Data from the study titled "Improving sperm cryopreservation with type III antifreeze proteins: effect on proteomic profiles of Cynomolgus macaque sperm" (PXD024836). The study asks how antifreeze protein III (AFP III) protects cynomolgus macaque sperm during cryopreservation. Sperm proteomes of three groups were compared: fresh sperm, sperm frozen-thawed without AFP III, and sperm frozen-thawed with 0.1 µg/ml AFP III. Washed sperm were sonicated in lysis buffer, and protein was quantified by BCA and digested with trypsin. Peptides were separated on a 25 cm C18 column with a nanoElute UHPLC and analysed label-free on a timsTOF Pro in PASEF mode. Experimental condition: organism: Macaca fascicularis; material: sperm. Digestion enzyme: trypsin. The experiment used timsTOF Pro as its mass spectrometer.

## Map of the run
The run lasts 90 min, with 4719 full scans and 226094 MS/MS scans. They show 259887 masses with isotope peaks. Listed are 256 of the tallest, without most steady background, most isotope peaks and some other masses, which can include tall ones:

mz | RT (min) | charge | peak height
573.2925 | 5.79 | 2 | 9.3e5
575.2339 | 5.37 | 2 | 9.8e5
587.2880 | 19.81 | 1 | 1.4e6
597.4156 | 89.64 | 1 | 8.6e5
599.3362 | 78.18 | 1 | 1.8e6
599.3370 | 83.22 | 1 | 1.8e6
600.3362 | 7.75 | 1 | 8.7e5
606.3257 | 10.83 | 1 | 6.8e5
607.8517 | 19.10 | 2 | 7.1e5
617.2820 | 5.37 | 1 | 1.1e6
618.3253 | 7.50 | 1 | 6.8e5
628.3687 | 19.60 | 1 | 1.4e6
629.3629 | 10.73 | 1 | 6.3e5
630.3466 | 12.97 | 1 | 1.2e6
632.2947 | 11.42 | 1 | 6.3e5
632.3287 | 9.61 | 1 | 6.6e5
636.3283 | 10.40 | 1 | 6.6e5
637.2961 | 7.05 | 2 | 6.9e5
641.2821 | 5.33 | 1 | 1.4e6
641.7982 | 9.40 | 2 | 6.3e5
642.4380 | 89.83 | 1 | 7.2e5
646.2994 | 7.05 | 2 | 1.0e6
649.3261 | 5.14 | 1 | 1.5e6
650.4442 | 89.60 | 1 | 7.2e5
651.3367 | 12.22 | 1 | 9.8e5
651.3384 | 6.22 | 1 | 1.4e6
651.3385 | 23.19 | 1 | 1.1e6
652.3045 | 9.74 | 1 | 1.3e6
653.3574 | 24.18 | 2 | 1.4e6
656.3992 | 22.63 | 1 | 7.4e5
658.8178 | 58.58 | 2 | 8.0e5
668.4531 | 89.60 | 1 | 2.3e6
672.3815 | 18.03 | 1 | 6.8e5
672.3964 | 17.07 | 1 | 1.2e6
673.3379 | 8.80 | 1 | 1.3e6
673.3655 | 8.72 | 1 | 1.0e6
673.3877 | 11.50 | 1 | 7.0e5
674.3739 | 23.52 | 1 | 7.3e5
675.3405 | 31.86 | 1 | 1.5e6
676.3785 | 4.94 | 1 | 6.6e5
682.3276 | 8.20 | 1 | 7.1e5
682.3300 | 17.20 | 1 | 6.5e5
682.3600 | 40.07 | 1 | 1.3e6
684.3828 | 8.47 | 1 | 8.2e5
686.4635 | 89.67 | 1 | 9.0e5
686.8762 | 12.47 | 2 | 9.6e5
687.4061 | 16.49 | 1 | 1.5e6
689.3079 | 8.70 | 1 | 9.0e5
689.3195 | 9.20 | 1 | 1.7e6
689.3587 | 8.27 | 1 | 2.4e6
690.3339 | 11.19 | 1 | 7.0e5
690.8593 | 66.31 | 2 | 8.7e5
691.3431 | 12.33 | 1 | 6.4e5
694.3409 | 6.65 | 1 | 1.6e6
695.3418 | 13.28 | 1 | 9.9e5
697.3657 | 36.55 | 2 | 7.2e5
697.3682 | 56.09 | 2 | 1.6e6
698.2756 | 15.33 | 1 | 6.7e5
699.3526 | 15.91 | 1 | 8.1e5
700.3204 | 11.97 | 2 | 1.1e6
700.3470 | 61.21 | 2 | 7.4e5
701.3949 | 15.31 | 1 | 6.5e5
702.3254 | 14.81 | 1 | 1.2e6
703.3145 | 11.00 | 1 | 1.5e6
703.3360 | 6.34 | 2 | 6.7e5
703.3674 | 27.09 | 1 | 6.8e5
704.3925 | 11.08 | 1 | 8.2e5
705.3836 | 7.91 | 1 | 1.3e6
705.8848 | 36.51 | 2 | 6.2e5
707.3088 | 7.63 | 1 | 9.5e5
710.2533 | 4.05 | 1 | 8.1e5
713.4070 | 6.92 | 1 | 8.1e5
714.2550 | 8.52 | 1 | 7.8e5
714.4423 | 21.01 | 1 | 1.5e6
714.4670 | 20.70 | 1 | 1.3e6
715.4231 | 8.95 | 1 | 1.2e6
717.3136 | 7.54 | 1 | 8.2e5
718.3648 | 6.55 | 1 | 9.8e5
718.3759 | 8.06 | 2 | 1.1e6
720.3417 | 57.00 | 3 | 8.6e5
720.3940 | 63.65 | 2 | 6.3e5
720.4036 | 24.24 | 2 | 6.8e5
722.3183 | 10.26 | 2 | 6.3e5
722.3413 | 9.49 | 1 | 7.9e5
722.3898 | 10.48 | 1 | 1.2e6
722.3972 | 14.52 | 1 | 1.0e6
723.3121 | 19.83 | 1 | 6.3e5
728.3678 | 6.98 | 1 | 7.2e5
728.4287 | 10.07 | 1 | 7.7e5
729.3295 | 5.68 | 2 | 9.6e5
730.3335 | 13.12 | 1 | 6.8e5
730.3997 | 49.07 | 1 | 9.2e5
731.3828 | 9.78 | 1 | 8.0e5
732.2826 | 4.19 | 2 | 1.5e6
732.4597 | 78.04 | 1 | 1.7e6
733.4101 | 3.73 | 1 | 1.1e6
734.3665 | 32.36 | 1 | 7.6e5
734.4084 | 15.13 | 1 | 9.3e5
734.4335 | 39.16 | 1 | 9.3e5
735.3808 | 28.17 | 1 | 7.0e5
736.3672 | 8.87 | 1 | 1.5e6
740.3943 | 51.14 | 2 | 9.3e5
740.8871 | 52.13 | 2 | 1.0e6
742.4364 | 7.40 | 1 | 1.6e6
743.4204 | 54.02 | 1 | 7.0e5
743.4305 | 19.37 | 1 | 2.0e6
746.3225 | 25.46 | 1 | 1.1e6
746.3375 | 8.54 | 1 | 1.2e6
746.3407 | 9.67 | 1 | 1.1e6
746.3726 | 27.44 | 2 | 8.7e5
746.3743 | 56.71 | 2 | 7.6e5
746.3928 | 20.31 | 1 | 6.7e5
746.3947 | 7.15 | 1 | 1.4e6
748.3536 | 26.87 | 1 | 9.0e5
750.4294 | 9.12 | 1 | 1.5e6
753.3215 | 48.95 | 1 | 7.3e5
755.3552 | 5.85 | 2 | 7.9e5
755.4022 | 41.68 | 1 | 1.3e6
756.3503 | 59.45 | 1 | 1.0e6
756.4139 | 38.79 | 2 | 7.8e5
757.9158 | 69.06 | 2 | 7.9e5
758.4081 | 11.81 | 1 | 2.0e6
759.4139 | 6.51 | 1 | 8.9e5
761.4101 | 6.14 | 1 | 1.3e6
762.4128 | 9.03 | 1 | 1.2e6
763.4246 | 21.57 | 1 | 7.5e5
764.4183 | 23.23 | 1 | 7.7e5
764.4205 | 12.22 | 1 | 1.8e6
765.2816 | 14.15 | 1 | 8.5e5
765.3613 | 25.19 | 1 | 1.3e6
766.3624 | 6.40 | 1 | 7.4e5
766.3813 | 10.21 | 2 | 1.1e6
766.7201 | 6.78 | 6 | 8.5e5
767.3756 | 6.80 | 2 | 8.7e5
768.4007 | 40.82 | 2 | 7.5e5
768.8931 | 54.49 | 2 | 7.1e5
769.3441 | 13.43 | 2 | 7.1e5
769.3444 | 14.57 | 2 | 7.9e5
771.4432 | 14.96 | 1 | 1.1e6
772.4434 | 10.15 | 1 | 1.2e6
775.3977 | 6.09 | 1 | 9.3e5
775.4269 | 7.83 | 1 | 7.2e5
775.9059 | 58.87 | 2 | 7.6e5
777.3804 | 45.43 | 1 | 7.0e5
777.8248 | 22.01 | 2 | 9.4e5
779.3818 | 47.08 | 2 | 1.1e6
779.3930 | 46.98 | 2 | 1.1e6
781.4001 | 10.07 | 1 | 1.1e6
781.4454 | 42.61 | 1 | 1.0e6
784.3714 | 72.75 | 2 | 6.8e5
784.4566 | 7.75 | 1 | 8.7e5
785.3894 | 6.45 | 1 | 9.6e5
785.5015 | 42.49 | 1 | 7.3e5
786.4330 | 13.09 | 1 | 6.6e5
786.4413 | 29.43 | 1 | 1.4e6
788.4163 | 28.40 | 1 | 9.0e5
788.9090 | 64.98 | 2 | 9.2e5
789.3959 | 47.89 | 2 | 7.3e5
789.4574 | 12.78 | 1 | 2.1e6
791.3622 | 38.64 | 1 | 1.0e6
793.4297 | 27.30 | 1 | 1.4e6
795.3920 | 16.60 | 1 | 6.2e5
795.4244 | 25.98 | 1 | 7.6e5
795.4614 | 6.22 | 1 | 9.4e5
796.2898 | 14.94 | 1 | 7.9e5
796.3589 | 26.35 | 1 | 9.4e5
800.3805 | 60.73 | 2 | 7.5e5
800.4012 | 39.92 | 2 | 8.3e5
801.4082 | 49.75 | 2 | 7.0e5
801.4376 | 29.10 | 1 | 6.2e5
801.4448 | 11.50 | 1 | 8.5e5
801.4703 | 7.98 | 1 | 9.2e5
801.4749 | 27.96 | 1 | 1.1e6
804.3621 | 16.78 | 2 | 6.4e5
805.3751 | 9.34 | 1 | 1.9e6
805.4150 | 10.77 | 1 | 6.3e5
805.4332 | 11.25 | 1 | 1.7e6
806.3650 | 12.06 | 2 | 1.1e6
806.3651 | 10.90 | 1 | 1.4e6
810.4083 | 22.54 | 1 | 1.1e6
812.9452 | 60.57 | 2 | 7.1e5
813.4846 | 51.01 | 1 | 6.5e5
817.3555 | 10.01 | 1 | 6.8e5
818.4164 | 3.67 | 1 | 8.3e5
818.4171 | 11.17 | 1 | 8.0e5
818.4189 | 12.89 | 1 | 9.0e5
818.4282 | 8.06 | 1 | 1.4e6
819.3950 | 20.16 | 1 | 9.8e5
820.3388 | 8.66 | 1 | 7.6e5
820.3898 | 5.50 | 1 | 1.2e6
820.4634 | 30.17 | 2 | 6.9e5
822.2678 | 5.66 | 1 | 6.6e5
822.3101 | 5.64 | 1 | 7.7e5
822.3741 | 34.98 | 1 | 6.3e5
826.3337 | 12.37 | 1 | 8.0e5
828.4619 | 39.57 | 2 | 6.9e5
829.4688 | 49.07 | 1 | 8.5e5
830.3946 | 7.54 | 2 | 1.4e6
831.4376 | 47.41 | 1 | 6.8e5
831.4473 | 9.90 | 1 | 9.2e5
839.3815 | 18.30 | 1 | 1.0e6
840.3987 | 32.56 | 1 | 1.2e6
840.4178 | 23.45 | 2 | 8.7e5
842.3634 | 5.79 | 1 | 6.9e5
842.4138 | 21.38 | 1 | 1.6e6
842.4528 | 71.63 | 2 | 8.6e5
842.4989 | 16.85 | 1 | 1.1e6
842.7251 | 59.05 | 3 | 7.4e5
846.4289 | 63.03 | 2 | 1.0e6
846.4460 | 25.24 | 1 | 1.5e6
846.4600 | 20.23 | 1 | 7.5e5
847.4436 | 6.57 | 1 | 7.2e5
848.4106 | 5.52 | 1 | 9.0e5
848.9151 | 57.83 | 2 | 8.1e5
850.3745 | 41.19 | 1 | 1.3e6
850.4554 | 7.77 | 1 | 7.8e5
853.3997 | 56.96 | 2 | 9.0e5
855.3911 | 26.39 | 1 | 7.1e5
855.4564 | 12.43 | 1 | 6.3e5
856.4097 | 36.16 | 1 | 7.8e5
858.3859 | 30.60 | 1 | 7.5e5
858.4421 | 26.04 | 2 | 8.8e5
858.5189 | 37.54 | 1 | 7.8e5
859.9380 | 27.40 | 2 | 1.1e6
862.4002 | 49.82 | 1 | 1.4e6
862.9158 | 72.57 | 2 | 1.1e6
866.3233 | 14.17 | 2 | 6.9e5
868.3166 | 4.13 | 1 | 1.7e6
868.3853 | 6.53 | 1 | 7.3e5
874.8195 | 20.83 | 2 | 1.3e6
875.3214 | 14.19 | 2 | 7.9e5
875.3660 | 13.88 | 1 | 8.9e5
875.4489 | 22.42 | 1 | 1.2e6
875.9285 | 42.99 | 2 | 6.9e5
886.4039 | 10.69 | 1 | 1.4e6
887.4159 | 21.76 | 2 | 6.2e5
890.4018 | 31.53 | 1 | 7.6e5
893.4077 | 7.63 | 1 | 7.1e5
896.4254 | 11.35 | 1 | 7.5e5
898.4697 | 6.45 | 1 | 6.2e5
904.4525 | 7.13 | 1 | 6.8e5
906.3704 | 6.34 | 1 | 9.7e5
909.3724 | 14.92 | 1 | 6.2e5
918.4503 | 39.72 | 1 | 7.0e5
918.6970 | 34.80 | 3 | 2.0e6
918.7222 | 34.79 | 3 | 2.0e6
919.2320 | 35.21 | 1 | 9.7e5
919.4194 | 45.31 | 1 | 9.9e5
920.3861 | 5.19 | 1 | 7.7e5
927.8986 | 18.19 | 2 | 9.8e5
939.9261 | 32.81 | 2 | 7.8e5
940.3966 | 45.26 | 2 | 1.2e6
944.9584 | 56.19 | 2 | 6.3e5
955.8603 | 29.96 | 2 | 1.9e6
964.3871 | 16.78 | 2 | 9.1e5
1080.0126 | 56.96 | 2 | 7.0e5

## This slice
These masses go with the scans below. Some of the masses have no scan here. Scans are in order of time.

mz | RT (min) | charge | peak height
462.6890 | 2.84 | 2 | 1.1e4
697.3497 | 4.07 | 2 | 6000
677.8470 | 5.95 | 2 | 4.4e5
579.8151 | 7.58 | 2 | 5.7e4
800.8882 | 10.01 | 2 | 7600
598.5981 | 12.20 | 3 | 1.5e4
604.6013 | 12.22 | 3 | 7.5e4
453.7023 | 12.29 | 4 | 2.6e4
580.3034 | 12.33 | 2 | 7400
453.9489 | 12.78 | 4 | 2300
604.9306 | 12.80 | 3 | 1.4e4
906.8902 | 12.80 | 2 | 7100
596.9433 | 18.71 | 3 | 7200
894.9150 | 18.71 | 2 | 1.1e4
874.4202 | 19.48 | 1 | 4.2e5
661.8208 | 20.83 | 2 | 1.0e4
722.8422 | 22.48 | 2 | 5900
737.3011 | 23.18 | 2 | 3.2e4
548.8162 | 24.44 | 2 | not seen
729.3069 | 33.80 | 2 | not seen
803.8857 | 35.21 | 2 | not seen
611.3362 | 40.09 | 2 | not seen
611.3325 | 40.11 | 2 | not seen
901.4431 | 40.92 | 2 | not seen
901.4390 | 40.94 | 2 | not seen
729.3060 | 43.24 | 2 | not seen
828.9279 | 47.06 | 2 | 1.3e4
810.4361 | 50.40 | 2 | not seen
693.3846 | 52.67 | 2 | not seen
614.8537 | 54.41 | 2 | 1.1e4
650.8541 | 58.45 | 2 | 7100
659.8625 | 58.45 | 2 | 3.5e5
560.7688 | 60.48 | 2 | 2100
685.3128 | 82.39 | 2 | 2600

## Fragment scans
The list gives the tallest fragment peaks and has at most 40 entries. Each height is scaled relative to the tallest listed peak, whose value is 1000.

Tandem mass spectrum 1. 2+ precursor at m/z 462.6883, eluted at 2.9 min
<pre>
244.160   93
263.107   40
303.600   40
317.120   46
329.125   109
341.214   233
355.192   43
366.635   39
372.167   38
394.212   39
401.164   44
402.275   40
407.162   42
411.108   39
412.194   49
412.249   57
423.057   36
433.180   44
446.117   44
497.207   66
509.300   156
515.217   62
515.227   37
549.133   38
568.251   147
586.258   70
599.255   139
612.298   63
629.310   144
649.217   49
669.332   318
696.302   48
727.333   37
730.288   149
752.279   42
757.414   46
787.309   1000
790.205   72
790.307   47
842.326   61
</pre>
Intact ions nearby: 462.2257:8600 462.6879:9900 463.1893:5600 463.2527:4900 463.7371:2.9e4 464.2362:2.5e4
What each peak is: [(366.635, "b6-H2O^2"), (599.255, "y4"), (649.217, "b5"), (730.288, "y5"), (787.309, "y6")]
Peptide: HGMC[Carbamidomethyl]YTR, strong

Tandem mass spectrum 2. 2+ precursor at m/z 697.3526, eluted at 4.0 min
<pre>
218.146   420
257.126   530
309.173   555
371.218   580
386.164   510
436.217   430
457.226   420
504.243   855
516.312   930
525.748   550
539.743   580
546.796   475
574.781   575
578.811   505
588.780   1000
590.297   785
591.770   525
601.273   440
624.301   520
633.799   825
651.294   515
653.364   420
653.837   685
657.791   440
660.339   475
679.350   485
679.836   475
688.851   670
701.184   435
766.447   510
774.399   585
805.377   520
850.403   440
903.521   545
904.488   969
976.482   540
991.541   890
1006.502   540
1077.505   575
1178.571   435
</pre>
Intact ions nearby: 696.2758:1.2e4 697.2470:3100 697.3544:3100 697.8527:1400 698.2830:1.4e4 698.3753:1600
What each peak is: [(218.146, "y2"), (371.218, "y4-NH3"), (386.164, "b4-H2O"), (516.312, "y5"), (588.780, "b11^2"), (624.301, "b12^2"), (653.364, "y6"), (653.837, "y12^2"), (688.851, "p-NH3^2"), (766.447, "y7"), (1077.505, "b10")]
Peptide: SNTTSHLHQAVAK, very strong

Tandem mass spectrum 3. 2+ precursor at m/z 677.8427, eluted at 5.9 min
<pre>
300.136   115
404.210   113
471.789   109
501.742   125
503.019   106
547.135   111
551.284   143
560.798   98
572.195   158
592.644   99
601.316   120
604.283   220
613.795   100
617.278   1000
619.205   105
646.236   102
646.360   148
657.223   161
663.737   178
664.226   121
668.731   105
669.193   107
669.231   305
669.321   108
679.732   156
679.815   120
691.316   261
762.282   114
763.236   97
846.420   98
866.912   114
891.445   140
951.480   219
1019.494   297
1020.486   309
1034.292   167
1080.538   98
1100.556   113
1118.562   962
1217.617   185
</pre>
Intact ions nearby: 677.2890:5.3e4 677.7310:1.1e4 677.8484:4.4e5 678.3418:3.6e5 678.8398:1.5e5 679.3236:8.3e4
What each peak is: [(404.210, "y3"), (501.742, "y9-NH3^2"), (551.284, "b5"), (604.283, "y5"), (646.360, "b6-H2O"), (669.321, "p-NH3^2"), (691.316, "y6"), (891.445, "y8"), (951.480, "b9"), (1019.494, "y9"), (1100.556, "y10-H2O"), (1118.562, "y10"), (1217.617, "y11")]
Peptide: HVVQSISAEQEK, very strong

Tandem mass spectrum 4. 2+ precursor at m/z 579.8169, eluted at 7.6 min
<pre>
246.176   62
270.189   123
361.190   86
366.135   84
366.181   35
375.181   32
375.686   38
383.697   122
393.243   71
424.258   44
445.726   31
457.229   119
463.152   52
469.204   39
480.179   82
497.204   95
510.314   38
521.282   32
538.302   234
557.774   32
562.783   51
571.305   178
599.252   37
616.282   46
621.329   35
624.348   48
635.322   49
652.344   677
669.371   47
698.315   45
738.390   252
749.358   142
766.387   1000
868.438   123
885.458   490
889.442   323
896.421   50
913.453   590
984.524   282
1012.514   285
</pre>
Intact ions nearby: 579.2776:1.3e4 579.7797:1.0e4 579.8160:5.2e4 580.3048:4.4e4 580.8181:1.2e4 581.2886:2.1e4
What each peak is: [(246.176, "y2"), (270.189, "b2"), (375.181, "b7-NH3^2"), (383.697, "b7^2"), (393.243, "y3"), (424.258, "b4"), (457.229, "b8^2"), (497.204, "internal PGNNN"), (521.282, "b5-NH3"), (538.302, "b5"), (571.305, "p-NH3^2"), (621.329, "y5"), (624.348, "a6"), (635.322, "b6-NH3"), (652.344, "b6"), (738.390, "a7"), (749.358, "b7-NH3"), (766.387, "b7"), (885.458, "a8"), (889.442, "y8"), (896.421, "b8-NH3"), (913.453, "b8"), (984.524, "a9"), (1012.514, "b9")]
Peptide: RIPGNNNFVK, very strong

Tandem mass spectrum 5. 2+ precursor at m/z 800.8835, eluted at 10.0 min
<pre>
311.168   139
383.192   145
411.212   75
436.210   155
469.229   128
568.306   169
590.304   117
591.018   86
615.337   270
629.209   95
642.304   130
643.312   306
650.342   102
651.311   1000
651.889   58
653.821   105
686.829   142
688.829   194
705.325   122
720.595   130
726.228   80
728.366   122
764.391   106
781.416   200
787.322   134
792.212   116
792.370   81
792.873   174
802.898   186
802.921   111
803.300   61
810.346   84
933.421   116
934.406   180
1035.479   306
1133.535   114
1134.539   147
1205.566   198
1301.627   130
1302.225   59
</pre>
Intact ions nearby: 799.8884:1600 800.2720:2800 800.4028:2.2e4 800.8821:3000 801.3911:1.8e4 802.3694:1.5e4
What each peak is: [(590.304, "y5"), (642.304, "y12-H2O^2"), (650.342, "b7-H2O"), (651.311, "y12^2"), (686.829, "y13^2"), (705.325, "y6"), (764.391, "b8-H2O"), (792.370, "p-NH3^2"), (933.421, "y8"), (1133.535, "y10"), (1134.539, "y10 iso1"), (1301.627, "y12")]
Peptide: DLAPAVTNNDEADKK, strong

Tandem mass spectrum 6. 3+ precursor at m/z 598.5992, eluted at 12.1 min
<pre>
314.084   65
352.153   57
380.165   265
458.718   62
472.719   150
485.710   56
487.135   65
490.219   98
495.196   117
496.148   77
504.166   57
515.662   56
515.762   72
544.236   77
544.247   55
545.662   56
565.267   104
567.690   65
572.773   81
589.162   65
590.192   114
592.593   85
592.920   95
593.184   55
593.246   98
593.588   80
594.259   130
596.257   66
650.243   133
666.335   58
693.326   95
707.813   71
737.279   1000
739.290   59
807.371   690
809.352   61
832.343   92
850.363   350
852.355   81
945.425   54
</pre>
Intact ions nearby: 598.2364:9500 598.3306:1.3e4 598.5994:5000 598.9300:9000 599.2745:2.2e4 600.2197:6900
What each peak is: [(380.165, "b3-H2O"), (472.719, "b8^2"), (490.219, "y4"), (495.196, "b4"), (544.247, "y14^3"), (572.773, "b10^2"), (592.593, "p-H2O^3"), (592.920, "p-NH3^3"), (594.259, "b5"), (650.243, "y5"), (693.326, "b6"), (737.279, "y6"), (807.371, "b7"), (850.363, "y7")]
Peptide: YPHD[Dehydrated]VVNHLSC[Carbamidomethyl]DEAR, very weak

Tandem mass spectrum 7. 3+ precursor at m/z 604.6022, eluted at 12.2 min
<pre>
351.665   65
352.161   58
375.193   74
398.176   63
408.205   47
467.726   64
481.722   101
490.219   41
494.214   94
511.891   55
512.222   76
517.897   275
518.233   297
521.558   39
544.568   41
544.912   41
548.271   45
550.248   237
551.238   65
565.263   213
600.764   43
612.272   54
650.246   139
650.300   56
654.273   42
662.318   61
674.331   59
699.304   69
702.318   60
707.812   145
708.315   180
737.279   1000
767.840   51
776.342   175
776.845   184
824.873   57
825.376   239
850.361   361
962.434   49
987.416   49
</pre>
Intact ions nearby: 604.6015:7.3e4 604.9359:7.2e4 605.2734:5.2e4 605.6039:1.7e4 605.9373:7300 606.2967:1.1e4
What each peak is: [(375.193, "y3"), (398.176, "b3"), (481.722, "b8^2"), (490.219, "y4"), (494.214, "y8^2"), (517.897, "y13^3"), (518.233, "y13^3 iso1"), (550.248, "y14^3"), (551.238, "y9^2"), (600.764, "y10^2"), (612.272, "b5"), (650.246, "y5"), (650.300, "y11^2"), (662.318, "internal PHDVVN"), (699.304, "y12-NH3^2"), (707.812, "y12^2"), (708.315, "y12^2 iso1"), (737.279, "y6"), (776.342, "y13^2"), (776.845, "y13^2 iso1"), (824.873, "y14^2"), (825.376, "b7"), (850.361, "y7"), (962.434, "b8"), (987.416, "y8")]
Peptide: YPHDVVNHLSC[Carbamidomethyl]DEAR, very strong

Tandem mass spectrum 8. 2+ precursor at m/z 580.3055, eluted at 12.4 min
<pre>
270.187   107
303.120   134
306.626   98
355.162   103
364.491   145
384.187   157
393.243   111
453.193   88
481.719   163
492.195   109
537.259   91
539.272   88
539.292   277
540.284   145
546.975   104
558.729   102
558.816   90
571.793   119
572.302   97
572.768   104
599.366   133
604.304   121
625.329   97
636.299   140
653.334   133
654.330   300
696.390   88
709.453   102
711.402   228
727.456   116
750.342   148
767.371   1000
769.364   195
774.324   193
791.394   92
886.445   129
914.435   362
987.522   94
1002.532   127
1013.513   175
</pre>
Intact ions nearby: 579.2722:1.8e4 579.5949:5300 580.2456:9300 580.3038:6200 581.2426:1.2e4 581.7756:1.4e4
Compared with scan 4, the neutral mass is about 0.98 Da heavier. Recurring here: that scan's b2 and y3. Shifted by that mass, divided by the ion's charge: scan 4's b5 to 539.292, b6 to 653.334, b7 to 767.371, b7^2 to 384.187, b8 to 914.435.
What each peak is: [(270.187, "b2"), (384.187, "b7^2"), (393.243, "y3"), (539.292, "b5"), (571.793, "p-NH3^2"), (604.304, "y5-NH3"), (636.299, "b6-NH3"), (653.334, "b6"), (750.342, "b7-NH3"), (767.371, "b7"), (886.445, "a8"), (914.435, "b8"), (1013.513, "b9")]
Peptide: RIPGN[Deamidated]NNFVK, strong; else RIPGNN[Deamidated]NFVK, very weak
Localization is not certain.

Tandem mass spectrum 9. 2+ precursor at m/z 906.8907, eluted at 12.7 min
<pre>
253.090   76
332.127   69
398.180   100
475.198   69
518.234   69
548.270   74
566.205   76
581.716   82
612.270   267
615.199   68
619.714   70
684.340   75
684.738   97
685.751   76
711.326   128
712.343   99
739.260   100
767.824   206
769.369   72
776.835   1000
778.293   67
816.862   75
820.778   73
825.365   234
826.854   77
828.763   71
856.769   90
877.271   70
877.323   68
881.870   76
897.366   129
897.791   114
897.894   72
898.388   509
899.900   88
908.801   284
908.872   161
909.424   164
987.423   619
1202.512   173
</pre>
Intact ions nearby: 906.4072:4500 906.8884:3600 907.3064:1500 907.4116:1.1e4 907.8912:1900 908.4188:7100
What each peak is: [(253.090, "internal HD"), (398.180, "b3"), (612.270, "b5"), (776.835, "y13^2"), (825.365, "y14^2"), (897.894, "p-H2O^2"), (898.388, "p-NH3^2"), (987.423, "y8")]
Peptide: YPHDVVN[Deamidated]HLSC[Carbamidomethyl]DEAR, weak

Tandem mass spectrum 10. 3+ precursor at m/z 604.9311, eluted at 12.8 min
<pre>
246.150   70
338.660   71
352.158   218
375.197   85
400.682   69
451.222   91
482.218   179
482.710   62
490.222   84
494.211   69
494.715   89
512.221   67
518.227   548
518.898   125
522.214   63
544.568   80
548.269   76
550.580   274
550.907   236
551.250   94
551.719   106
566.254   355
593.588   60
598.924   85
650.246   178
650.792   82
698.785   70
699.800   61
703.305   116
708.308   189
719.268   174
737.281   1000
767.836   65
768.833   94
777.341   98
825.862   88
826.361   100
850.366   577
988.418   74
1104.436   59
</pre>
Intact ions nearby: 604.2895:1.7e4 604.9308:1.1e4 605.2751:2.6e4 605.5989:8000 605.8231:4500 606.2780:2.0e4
Against scan 7, the neutral mass is about 0.99 Da heavier. The peaks in common include scan 7's y3, y4, y5, y6, y7 and y8^2. Shifted by that mass, divided by the ion's charge: scan 7's b7 to 826.361, b8^2 to 482.218, y9^2 to 551.719, y11^2 to 650.792, y12^2 to 708.308.
What each peak is: [(246.150, "y2"), (352.158, "internal HDV"), (375.197, "y3"), (451.222, "internal HDVV"), (482.218, "b8^2"), (490.222, "y4"), (494.211, "y8^2"), (518.227, "y13^3"), (550.580, "y14^3"), (551.719, "y9^2"), (598.924, "p-H2O^3"), (650.246, "y5"), (650.792, "y11^2"), (699.800, "y12-NH3^2"), (708.308, "y12^2"), (719.268, "y6-H2O"), (737.281, "y6"), (767.836, "y13-H2O^2"), (826.361, "b7"), (850.366, "y7")]
Peptide: YPHDVVN[Deamidated]HLSC[Carbamidomethyl]DEAR, very strong

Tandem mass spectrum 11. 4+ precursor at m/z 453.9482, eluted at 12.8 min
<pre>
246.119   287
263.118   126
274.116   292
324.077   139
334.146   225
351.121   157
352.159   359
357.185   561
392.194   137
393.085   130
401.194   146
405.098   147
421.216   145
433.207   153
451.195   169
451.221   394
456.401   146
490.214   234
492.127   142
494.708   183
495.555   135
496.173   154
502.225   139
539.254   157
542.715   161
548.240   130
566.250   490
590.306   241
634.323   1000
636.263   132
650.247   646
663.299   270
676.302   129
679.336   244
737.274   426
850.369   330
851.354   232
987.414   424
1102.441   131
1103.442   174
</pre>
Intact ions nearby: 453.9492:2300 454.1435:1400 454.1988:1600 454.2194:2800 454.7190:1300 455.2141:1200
The same neutral mass as scan 10, at another charge and at about the same time. Recurring here: that scan's y4, y5 and y6.
What each peak is: [(352.159, "internal HDV"), (357.185, "y3-H2O"), (405.098, "internal C[Carbamidomethyl]DE"), (451.221, "internal HDVV"), (490.214, "y4"), (542.715, "y9-H2O^2"), (650.247, "y5"), (663.299, "internal PHDVVN[Deamidated]"), (737.274, "y6"), (987.414, "y8"), (1102.441, "y9"), (1103.442, "y9 iso1")]
Peptide: YPHDVVN[Deamidated]HLSC[Carbamidomethyl]DEAR, moderate

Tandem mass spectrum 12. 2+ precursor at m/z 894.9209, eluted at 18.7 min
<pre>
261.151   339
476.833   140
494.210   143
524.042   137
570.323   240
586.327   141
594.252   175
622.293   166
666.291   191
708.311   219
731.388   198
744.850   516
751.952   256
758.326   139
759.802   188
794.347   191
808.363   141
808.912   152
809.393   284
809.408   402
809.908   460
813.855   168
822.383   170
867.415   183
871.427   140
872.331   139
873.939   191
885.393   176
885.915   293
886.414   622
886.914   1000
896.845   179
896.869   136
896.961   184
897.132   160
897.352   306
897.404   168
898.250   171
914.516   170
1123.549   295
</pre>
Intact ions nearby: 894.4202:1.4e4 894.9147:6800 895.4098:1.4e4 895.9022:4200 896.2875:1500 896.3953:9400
What each peak is: [(261.151, "y2"), (494.210, "internal PHMQ"), (594.252, "b10^2"), (666.291, "b6"), (708.311, "b12^2"), (731.388, "y6"), (744.850, "y12^2"), (794.347, "b7"), (808.912, "y13^2"), (885.915, "p-H2O^2"), (886.414, "p-NH3^2"), (886.914, "p-NH3^2 iso1"), (1123.549, "y9")]
Peptide: GDKPHMQTYEIDLNK, very strong

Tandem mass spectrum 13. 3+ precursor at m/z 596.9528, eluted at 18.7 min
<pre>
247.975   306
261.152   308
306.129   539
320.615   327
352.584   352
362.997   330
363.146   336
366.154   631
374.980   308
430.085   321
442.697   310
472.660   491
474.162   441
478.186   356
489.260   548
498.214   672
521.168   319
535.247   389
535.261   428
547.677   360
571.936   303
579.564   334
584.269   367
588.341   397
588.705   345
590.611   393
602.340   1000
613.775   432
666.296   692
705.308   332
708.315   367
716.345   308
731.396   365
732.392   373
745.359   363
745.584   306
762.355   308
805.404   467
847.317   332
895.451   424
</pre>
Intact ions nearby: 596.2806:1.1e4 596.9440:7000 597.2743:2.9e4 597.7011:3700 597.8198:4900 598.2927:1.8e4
Same neutral mass as scan 12, in a different charge state and at about the same time. Recurring here: scan 12's b6, b12^2, y2 and y6.
What each peak is: [(261.152, "y2"), (366.154, "internal PHM"), (489.260, "y4"), (535.261, "b5"), (602.340, "y5"), (666.296, "b6"), (708.315, "b12^2"), (731.396, "y6")]
Peptide: GDKPHMQTYEIDLNK, very strong

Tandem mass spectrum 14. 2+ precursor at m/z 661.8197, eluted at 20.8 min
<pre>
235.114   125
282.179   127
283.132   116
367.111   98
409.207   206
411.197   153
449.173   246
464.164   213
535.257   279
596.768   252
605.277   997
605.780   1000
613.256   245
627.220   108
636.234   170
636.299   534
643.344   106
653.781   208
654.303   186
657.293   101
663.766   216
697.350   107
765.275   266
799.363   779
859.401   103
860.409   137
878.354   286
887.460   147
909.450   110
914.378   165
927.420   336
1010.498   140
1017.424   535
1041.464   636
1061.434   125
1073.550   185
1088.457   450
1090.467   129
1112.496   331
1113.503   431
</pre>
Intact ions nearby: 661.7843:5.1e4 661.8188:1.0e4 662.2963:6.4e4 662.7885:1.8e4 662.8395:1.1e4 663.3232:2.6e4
What each peak is: [(282.179, "b3"), (411.197, "internal PANQ"), (535.257, "y4"), (596.768, "y10-NH3^2"), (605.277, "y10^2"), (605.780, "y10^2 iso1"), (636.299, "y5"), (799.363, "y6"), (927.420, "y7"), (1041.464, "y8"), (1112.496, "y9"), (1113.503, "y9 iso1")]
Peptide: LPANQYTWSSR, very strong

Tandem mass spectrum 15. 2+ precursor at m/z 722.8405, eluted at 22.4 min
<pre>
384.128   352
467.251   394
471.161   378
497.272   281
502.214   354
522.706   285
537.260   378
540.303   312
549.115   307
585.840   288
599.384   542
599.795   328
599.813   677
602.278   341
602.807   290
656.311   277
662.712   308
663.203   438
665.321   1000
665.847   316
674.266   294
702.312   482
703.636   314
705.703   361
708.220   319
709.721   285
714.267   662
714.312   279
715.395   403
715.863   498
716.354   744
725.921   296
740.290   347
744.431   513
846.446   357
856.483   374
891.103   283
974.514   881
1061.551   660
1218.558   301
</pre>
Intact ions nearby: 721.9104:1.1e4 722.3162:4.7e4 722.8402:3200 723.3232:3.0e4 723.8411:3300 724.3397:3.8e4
What each peak is: [(384.128, "b3"), (471.161, "b4"), (599.813, "y10^2"), (656.311, "y11-H2O^2"), (665.321, "y11^2"), (714.312, "p-NH3^2"), (744.431, "y6"), (974.514, "y8"), (1061.551, "y9")]
Peptide: DMHSTEISLQQR, strong

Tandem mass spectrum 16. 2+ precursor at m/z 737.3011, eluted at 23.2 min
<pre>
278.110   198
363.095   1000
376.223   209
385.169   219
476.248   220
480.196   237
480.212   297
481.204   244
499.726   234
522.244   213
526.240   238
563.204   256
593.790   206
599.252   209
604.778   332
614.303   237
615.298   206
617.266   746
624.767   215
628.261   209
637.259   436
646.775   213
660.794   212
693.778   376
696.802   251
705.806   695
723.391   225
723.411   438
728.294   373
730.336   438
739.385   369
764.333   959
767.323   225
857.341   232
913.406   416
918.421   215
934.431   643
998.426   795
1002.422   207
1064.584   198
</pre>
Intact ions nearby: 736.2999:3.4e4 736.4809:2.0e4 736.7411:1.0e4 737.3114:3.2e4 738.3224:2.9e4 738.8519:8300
What each peak is: [(363.095, "b3"), (480.212, "y4"), (499.726, "y8^2"), (563.204, "b5"), (599.252, "y5-H2O"), (617.266, "y5"), (693.778, "y11^2"), (728.294, "p-H2O^2"), (764.333, "y6"), (857.341, "b7"), (934.431, "y8-CH4SO"), (998.426, "y8")]
Peptide: SDC[Carbamidomethyl]ISFFHGM[Oxidation]EK, very strong

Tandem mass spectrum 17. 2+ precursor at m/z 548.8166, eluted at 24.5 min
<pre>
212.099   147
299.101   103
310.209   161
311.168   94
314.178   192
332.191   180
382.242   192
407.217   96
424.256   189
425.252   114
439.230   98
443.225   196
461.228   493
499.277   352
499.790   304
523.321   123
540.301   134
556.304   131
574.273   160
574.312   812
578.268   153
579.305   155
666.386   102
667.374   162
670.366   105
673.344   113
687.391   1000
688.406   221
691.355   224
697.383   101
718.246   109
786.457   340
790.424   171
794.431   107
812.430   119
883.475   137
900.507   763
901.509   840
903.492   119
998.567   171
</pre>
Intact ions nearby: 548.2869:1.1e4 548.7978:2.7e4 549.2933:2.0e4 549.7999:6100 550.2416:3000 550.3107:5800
What each peak is: [(212.099, "internal PN"), (311.168, "b3"), (314.178, "y3-H2O"), (332.191, "y3"), (443.225, "y4-H2O"), (461.228, "y4"), (499.277, "y9^2"), (523.321, "b5"), (540.301, "p-NH3^2"), (556.304, "y5-H2O"), (574.312, "y5"), (670.366, "y6-NH3"), (687.391, "y6"), (786.457, "y7"), (883.475, "y8-NH3"), (900.507, "y8"), (901.509, "y8 iso1")]
Peptide: VPNVLLEQGK, very strong

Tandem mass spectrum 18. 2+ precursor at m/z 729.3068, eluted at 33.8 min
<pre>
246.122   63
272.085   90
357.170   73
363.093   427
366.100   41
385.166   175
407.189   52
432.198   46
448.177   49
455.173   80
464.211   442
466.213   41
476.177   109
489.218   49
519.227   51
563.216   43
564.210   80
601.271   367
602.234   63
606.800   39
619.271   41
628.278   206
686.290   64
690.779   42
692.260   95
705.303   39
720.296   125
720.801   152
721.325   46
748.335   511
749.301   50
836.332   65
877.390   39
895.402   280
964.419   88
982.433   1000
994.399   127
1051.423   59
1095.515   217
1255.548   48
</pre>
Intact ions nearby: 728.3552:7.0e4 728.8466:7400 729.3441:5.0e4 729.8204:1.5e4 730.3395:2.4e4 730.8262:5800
Relative to scan 16, the neutral mass is about 15.99 Da lighter. The peaks in common include that scan's b3 and b5. Shifted by that mass: that scan's y4 to 464.211, y5 to 601.271, y6 to 748.335, y8 to 982.433.
What each peak is: [(363.093, "b3"), (407.189, "y3"), (432.198, "internal FFH"), (464.211, "y4"), (476.177, "b4"), (489.218, "internal FFHG"), (519.227, "internal SFFH"), (563.216, "b5"), (601.271, "y5"), (619.271, "y10-H2O^2"), (628.278, "y10^2"), (692.260, "b6-H2O"), (720.296, "p-H2O^2"), (720.801, "p-NH3^2"), (748.335, "y6"), (877.390, "y7-H2O"), (895.402, "y7"), (964.419, "y8-H2O"), (982.433, "y8"), (994.399, "b8"), (1051.423, "b9"), (1095.515, "y9"), (1255.548, "y10")]
Peptide: SDC[Carbamidomethyl]ISFFHGMEK, very strong

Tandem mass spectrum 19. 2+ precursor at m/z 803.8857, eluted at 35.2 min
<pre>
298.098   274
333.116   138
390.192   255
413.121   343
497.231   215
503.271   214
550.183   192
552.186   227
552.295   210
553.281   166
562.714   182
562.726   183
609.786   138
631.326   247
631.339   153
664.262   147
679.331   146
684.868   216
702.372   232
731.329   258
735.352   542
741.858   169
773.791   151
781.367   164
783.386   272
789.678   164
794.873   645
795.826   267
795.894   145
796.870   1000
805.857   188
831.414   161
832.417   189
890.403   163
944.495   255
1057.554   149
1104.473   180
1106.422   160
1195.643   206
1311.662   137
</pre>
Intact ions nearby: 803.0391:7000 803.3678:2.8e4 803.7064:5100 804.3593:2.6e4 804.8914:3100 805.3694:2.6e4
What each peak is: [(298.098, "b2"), (390.192, "y4"), (413.121, "b3"), (503.271, "y5"), (550.183, "b4"), (631.339, "y6"), (702.372, "y7"), (735.352, "y13^2"), (794.873, "p-H2O^2"), (831.414, "y8"), (944.495, "y9"), (1104.473, "b9")]
Peptide: HC[Carbamidomethyl]DHLIEAQLGGEK, strong

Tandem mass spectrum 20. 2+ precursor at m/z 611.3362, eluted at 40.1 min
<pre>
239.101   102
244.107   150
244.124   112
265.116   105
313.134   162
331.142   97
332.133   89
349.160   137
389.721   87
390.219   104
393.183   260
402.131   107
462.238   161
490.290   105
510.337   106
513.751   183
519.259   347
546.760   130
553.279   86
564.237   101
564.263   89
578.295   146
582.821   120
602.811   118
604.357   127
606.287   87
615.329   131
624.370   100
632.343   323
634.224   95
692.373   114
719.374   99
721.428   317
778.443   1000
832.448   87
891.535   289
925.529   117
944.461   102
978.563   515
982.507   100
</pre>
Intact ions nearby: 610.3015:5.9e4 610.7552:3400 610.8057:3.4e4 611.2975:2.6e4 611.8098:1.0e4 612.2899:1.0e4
What each peak is: [(244.107, "b2"), (331.142, "b3"), (349.160, "internal PNH"), (510.337, "y4"), (582.821, "y10^2"), (624.370, "y5"), (721.428, "y6"), (778.443, "y7"), (891.535, "y8"), (944.461, "b9-H2O"), (978.563, "y9")]
Peptide: GWSIGPNHLIK, very strong

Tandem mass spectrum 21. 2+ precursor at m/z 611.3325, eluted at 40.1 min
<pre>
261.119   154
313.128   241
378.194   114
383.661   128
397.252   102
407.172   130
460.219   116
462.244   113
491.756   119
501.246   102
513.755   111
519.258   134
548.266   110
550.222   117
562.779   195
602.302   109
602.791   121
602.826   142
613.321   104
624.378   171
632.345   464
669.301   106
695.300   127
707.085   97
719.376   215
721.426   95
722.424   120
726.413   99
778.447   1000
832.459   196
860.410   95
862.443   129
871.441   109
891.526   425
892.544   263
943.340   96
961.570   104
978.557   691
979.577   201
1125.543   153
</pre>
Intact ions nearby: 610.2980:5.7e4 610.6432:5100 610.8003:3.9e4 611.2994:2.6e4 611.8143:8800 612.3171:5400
The same precursor as scan 20 and at about the same time. The peaks in common include scan 20's y5, y6, y7, y8 and y9.
What each peak is: [(313.128, "b3-H2O"), (501.246, "b5"), (602.826, "p-NH3^2"), (624.378, "y5"), (695.300, "b7-NH3"), (721.426, "y6"), (778.447, "y7"), (891.526, "y8"), (978.557, "y9")]
Peptide: GWSIGPNHLIK, very strong

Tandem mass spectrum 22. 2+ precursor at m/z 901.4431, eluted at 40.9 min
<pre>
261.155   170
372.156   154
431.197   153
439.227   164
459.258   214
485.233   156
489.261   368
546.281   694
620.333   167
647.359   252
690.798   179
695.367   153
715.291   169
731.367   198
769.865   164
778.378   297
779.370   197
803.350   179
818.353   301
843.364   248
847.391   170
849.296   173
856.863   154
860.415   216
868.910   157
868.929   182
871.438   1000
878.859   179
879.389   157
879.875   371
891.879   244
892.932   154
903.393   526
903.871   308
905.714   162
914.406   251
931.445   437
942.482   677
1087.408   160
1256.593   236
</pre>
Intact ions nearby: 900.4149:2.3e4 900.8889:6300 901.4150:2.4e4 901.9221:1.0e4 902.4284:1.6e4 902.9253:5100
What each peak is: [(261.155, "y2"), (485.233, "internal LENQ"), (489.261, "y4"), (546.281, "y5"), (731.367, "b6"), (769.865, "y14-NH3^2"), (778.378, "y14^2"), (860.415, "b7"), (871.438, "y8"), (892.932, "p-NH3^2"), (914.406, "b8-NH3"), (931.445, "b8"), (942.482, "y9"), (1256.593, "b11")]
Peptide: FVLENQEAPEVGLDNK, strong

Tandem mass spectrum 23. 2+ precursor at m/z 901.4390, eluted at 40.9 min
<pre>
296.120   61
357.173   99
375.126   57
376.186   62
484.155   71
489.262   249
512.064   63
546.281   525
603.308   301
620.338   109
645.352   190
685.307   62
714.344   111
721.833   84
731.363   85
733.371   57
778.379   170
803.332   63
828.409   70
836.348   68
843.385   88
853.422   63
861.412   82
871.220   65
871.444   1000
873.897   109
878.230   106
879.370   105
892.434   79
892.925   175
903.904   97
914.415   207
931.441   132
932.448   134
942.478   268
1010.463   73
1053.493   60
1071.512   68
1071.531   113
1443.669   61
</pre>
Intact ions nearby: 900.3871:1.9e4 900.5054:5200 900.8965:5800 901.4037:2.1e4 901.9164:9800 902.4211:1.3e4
The same precursor as scan 22 and at about the same time. Shared peaks include that scan's b6, b8, y5, y8, y9 and y14^2.
What each peak is: [(357.173, "internal LEN"), (376.186, "y3"), (489.262, "b4"), (546.281, "y5"), (603.308, "b5"), (645.352, "y6"), (714.344, "b6-NH3"), (721.833, "y13^2"), (731.363, "b6"), (778.379, "y14^2"), (843.385, "b7-NH3"), (853.422, "y8-H2O"), (871.444, "y8"), (892.434, "p-H2O^2"), (892.925, "p-NH3^2"), (914.415, "b8-NH3"), (931.441, "b8"), (932.448, "b8 iso1"), (942.478, "y9"), (1053.493, "y10-H2O"), (1071.531, "y10")]
Peptide: FVLENQEAPEVGLDNK, very strong

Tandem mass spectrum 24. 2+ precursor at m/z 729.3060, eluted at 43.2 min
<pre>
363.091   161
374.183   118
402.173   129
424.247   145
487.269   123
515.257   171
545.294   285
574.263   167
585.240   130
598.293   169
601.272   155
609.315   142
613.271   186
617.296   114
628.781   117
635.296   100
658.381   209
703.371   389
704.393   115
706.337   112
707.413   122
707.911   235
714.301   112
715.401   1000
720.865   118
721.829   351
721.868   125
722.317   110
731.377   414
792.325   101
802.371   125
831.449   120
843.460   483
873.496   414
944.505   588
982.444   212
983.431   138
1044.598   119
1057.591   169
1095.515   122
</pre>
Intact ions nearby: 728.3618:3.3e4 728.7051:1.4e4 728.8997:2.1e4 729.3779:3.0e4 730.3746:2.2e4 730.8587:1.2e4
What each peak is: [(363.091, "b3"), (601.272, "y5"), (982.444, "y8"), (1095.515, "y9")]
Peptide: SDC[Carbamidomethyl]ISFFHGMEK, weak

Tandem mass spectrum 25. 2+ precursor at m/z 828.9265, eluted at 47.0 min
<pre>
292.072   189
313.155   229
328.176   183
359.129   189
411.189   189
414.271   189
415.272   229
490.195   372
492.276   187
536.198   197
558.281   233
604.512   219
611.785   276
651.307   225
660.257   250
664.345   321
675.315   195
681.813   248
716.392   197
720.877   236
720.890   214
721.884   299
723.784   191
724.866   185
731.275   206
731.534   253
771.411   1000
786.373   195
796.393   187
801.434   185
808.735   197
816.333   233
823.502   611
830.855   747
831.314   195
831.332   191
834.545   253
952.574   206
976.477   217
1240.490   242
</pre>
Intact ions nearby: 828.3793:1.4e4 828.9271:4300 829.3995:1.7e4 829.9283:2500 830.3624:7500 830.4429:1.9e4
What each peak is: [(414.271, "y4"), (490.195, "b4"), (558.281, "b10^2"), (664.345, "y12^2"), (720.890, "y13^2"), (771.411, "y14^2"), (823.502, "y8")]
Peptide: DTLC[Carbamidomethyl]ESKPLAQGPLK, very strong

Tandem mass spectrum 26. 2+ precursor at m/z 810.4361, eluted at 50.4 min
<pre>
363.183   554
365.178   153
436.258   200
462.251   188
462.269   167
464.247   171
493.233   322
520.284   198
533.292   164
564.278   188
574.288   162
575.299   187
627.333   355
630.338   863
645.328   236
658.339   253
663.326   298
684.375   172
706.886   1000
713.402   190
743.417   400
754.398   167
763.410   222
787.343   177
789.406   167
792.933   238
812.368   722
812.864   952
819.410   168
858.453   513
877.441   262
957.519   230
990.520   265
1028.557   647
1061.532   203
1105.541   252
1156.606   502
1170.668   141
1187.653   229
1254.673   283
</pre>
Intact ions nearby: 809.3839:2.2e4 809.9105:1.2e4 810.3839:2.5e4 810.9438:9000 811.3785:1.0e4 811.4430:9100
What each peak is: [(363.183, "y3"), (365.178, "internal N[Ammonia-loss]LPG"), (462.251, "y4"), (464.247, "b5"), (533.292, "y5"), (574.288, "b7-H2O"), (627.333, "y13^2"), (630.338, "y6"), (645.328, "b8-H2O"), (743.417, "y7"), (858.453, "y8"), (877.441, "b10"), (957.519, "y9"), (990.520, "b11"), (1028.557, "y10"), (1156.606, "y12")]
Peptide: GVN[Ammonia-loss]LPGAAVDLPAVSEK, very weak

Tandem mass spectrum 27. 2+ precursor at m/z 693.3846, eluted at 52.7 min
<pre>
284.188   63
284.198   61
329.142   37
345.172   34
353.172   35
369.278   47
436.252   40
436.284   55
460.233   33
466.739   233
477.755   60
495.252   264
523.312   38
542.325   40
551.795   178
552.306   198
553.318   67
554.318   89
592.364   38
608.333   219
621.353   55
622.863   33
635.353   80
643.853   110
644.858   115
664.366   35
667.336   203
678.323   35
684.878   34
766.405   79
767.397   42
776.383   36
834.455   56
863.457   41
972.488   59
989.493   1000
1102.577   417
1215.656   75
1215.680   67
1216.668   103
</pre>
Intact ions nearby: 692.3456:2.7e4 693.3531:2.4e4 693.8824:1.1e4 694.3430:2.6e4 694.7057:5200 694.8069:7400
What each peak is: [(284.198, "b3"), (436.284, "b5-H2O"), (466.739, "y8^2"), (495.252, "y9^2"), (523.312, "b6"), (551.795, "y10^2"), (552.306, "y4"), (608.333, "y11^2"), (643.853, "y12^2"), (667.336, "y5"), (684.878, "p-NH3^2"), (766.405, "y6"), (834.455, "b9"), (863.457, "y7"), (972.488, "y9-NH3"), (989.493, "y9"), (1102.577, "y10"), (1215.680, "y11")]
Peptide: VALIGS[Dehydrated]PVDLTYR, strong

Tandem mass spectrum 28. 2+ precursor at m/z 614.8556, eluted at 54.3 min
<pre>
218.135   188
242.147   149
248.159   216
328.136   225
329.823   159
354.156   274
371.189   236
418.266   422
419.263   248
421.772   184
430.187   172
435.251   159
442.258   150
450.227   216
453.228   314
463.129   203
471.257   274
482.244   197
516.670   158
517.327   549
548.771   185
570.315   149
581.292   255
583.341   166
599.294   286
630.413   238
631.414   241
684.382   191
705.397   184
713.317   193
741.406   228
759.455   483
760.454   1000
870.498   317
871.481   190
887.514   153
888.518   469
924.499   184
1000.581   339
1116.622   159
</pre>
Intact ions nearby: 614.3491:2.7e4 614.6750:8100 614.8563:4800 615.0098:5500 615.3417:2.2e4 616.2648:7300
What each peak is: [(248.159, "y2"), (371.189, "internal LQE"), (418.266, "y4"), (435.251, "y8-H2O^2"), (453.228, "b4-NH3"), (517.327, "y5"), (581.292, "b5-H2O"), (599.294, "b5"), (630.413, "y6"), (759.455, "y7"), (870.498, "y8-NH3"), (887.514, "y8"), (1000.581, "y9")]
Peptide: LDLQELVVATK, very strong

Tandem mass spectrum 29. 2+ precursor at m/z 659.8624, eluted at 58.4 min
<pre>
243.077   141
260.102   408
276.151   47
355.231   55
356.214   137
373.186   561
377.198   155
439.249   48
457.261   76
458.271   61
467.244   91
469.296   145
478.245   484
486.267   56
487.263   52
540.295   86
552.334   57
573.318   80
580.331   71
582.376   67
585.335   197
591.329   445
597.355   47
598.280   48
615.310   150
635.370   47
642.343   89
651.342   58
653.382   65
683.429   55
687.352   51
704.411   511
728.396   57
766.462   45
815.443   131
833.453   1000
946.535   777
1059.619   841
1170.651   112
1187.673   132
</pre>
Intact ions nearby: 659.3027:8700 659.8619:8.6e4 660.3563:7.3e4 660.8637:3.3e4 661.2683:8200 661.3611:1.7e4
What each peak is: [(243.077, "b2-NH3"), (260.102, "b2"), (276.151, "y2"), (355.231, "internal QLL"), (356.214, "internal LLE"), (373.186, "b3"), (377.198, "y3"), (457.261, "internal EIIT"), (458.271, "a4"), (469.296, "internal LLEI"), (478.245, "y4"), (486.267, "b4"), (573.318, "y5-H2O"), (585.335, "y10-H2O^2"), (591.329, "y5"), (598.280, "b5-NH3"), (615.310, "b5"), (651.342, "p-NH3^2"), (704.411, "y6"), (728.396, "b6"), (815.443, "y7-H2O"), (833.453, "y7"), (946.535, "y8"), (1059.619, "y9"), (1170.651, "y10-NH3"), (1187.673, "y10")]
Peptide: MQLLEIITTEK, very strong

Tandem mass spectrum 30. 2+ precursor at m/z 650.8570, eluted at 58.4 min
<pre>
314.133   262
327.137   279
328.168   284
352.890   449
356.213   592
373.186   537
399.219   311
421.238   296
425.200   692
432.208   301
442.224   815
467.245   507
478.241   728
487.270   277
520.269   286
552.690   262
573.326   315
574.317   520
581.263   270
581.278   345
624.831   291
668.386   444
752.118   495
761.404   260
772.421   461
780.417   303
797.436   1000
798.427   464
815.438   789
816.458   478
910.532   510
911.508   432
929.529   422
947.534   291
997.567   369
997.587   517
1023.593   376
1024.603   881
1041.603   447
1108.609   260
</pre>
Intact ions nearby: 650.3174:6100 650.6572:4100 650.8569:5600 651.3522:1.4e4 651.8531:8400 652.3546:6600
What each peak is: [(314.133, "internal T[Dehydrated]TE"), (373.186, "b3"), (399.219, "y7-H2O^2"), (442.224, "y4-H2O"), (573.326, "y5"), (668.386, "y6-H2O"), (797.436, "y7-H2O"), (798.427, "y7-NH3"), (815.438, "y7"), (910.532, "y8-H2O"), (911.508, "y8-NH3"), (1023.593, "y9-H2O"), (1024.603, "y9-NH3"), (1041.603, "y9")]
Peptide: MQLLEIIT[Dehydrated]TEK, very weak; else MQLLEIITT[Dehydrated]EK, very weak; else MQLLEIITTE[Dehydrated]K, very weak
Localization is not certain.

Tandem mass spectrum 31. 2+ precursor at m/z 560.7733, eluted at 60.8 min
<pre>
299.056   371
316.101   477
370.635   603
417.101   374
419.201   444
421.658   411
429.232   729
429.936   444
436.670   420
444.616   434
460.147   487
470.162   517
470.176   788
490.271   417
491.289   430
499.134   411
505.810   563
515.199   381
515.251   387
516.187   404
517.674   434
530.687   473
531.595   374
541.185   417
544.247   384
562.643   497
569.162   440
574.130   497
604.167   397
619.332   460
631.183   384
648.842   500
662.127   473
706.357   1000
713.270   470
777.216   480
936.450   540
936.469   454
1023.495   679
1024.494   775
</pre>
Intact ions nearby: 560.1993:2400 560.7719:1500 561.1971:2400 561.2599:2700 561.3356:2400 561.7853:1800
What each peak is: [(619.332, "y5"), (706.357, "y6"), (936.469, "y8"), (1023.495, "y9"), (1024.494, "y9 iso1")]
Peptide: PSMVSLEETK, moderate

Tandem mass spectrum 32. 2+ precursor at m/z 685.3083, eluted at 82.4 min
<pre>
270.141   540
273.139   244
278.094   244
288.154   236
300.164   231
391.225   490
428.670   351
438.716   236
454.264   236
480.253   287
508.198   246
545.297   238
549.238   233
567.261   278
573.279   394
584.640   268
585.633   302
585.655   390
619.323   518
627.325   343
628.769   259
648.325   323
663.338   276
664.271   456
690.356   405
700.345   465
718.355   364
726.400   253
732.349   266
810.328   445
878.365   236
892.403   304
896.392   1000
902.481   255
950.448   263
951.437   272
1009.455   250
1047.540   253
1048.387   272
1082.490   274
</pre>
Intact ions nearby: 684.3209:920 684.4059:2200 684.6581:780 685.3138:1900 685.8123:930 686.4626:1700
What each peak is: [(270.141, "b3-H2O"), (288.154, "b3"), (567.261, "y5"), (896.392, "y8"), (950.448, "b8"), (1082.490, "y9")]
Peptide: SSLWPMTFGLAC[Carbamidomethyl], moderate

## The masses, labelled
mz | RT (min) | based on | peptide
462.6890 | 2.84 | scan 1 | HGMC[Carbamidomethyl]YTR
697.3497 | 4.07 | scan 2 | SNTTSHLHQAVAK
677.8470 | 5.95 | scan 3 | HVVQSISAEQEK
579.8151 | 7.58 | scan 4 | RIPGNNNFVK
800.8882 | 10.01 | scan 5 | DLAPAVTNNDEADKK
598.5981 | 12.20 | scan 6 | YPHD[Dehydrated]VVNHLSC[Carbamidomethyl]DEAR (only a guess)
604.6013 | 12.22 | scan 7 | YPHDVVNHLSC[Carbamidomethyl]DEAR
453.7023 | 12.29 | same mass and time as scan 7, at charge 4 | YPHDVVNHLSC[Carbamidomethyl]DEAR
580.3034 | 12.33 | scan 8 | RIPGN[Deamidated]NNFVK (site uncertain)
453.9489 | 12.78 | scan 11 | YPHDVVN[Deamidated]HLSC[Carbamidomethyl]DEAR (uncertain)
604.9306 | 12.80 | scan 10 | YPHDVVN[Deamidated]HLSC[Carbamidomethyl]DEAR
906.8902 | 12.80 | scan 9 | YPHDVVN[Deamidated]HLSC[Carbamidomethyl]DEAR (only a guess)
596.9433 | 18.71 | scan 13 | GDKPHMQTYEIDLNK
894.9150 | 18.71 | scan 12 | GDKPHMQTYEIDLNK
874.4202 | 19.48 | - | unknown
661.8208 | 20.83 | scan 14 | LPANQYTWSSR
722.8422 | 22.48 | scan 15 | DMHSTEISLQQR
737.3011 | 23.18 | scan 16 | SDC[Carbamidomethyl]ISFFHGM[Oxidation]EK
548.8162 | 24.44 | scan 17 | VPNVLLEQGK
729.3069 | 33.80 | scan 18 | SDC[Carbamidomethyl]ISFFHGMEK
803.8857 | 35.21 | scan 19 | HC[Carbamidomethyl]DHLIEAQLGGEK
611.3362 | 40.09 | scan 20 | GWSIGPNHLIK
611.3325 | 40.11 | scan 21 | GWSIGPNHLIK
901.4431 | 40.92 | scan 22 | FVLENQEAPEVGLDNK
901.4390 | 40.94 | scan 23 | FVLENQEAPEVGLDNK
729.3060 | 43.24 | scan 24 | SDC[Carbamidomethyl]ISFFHGMEK (only a guess)
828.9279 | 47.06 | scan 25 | DTLC[Carbamidomethyl]ESKPLAQGPLK
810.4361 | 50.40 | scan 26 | GVN[Ammonia-loss]LPGAAVDLPAVSEK (only a guess)
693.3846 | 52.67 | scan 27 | VALIGS[Dehydrated]PVDLTYR
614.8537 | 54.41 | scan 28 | LDLQELVVATK
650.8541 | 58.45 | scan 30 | MQLLEIIT[Dehydrated]TEK (only a guess)
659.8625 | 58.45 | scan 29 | MQLLEIITTEK
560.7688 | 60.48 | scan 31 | PSMVSLEETK (uncertain)
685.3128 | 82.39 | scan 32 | SSLWPMTFGLAC[Carbamidomethyl] (uncertain)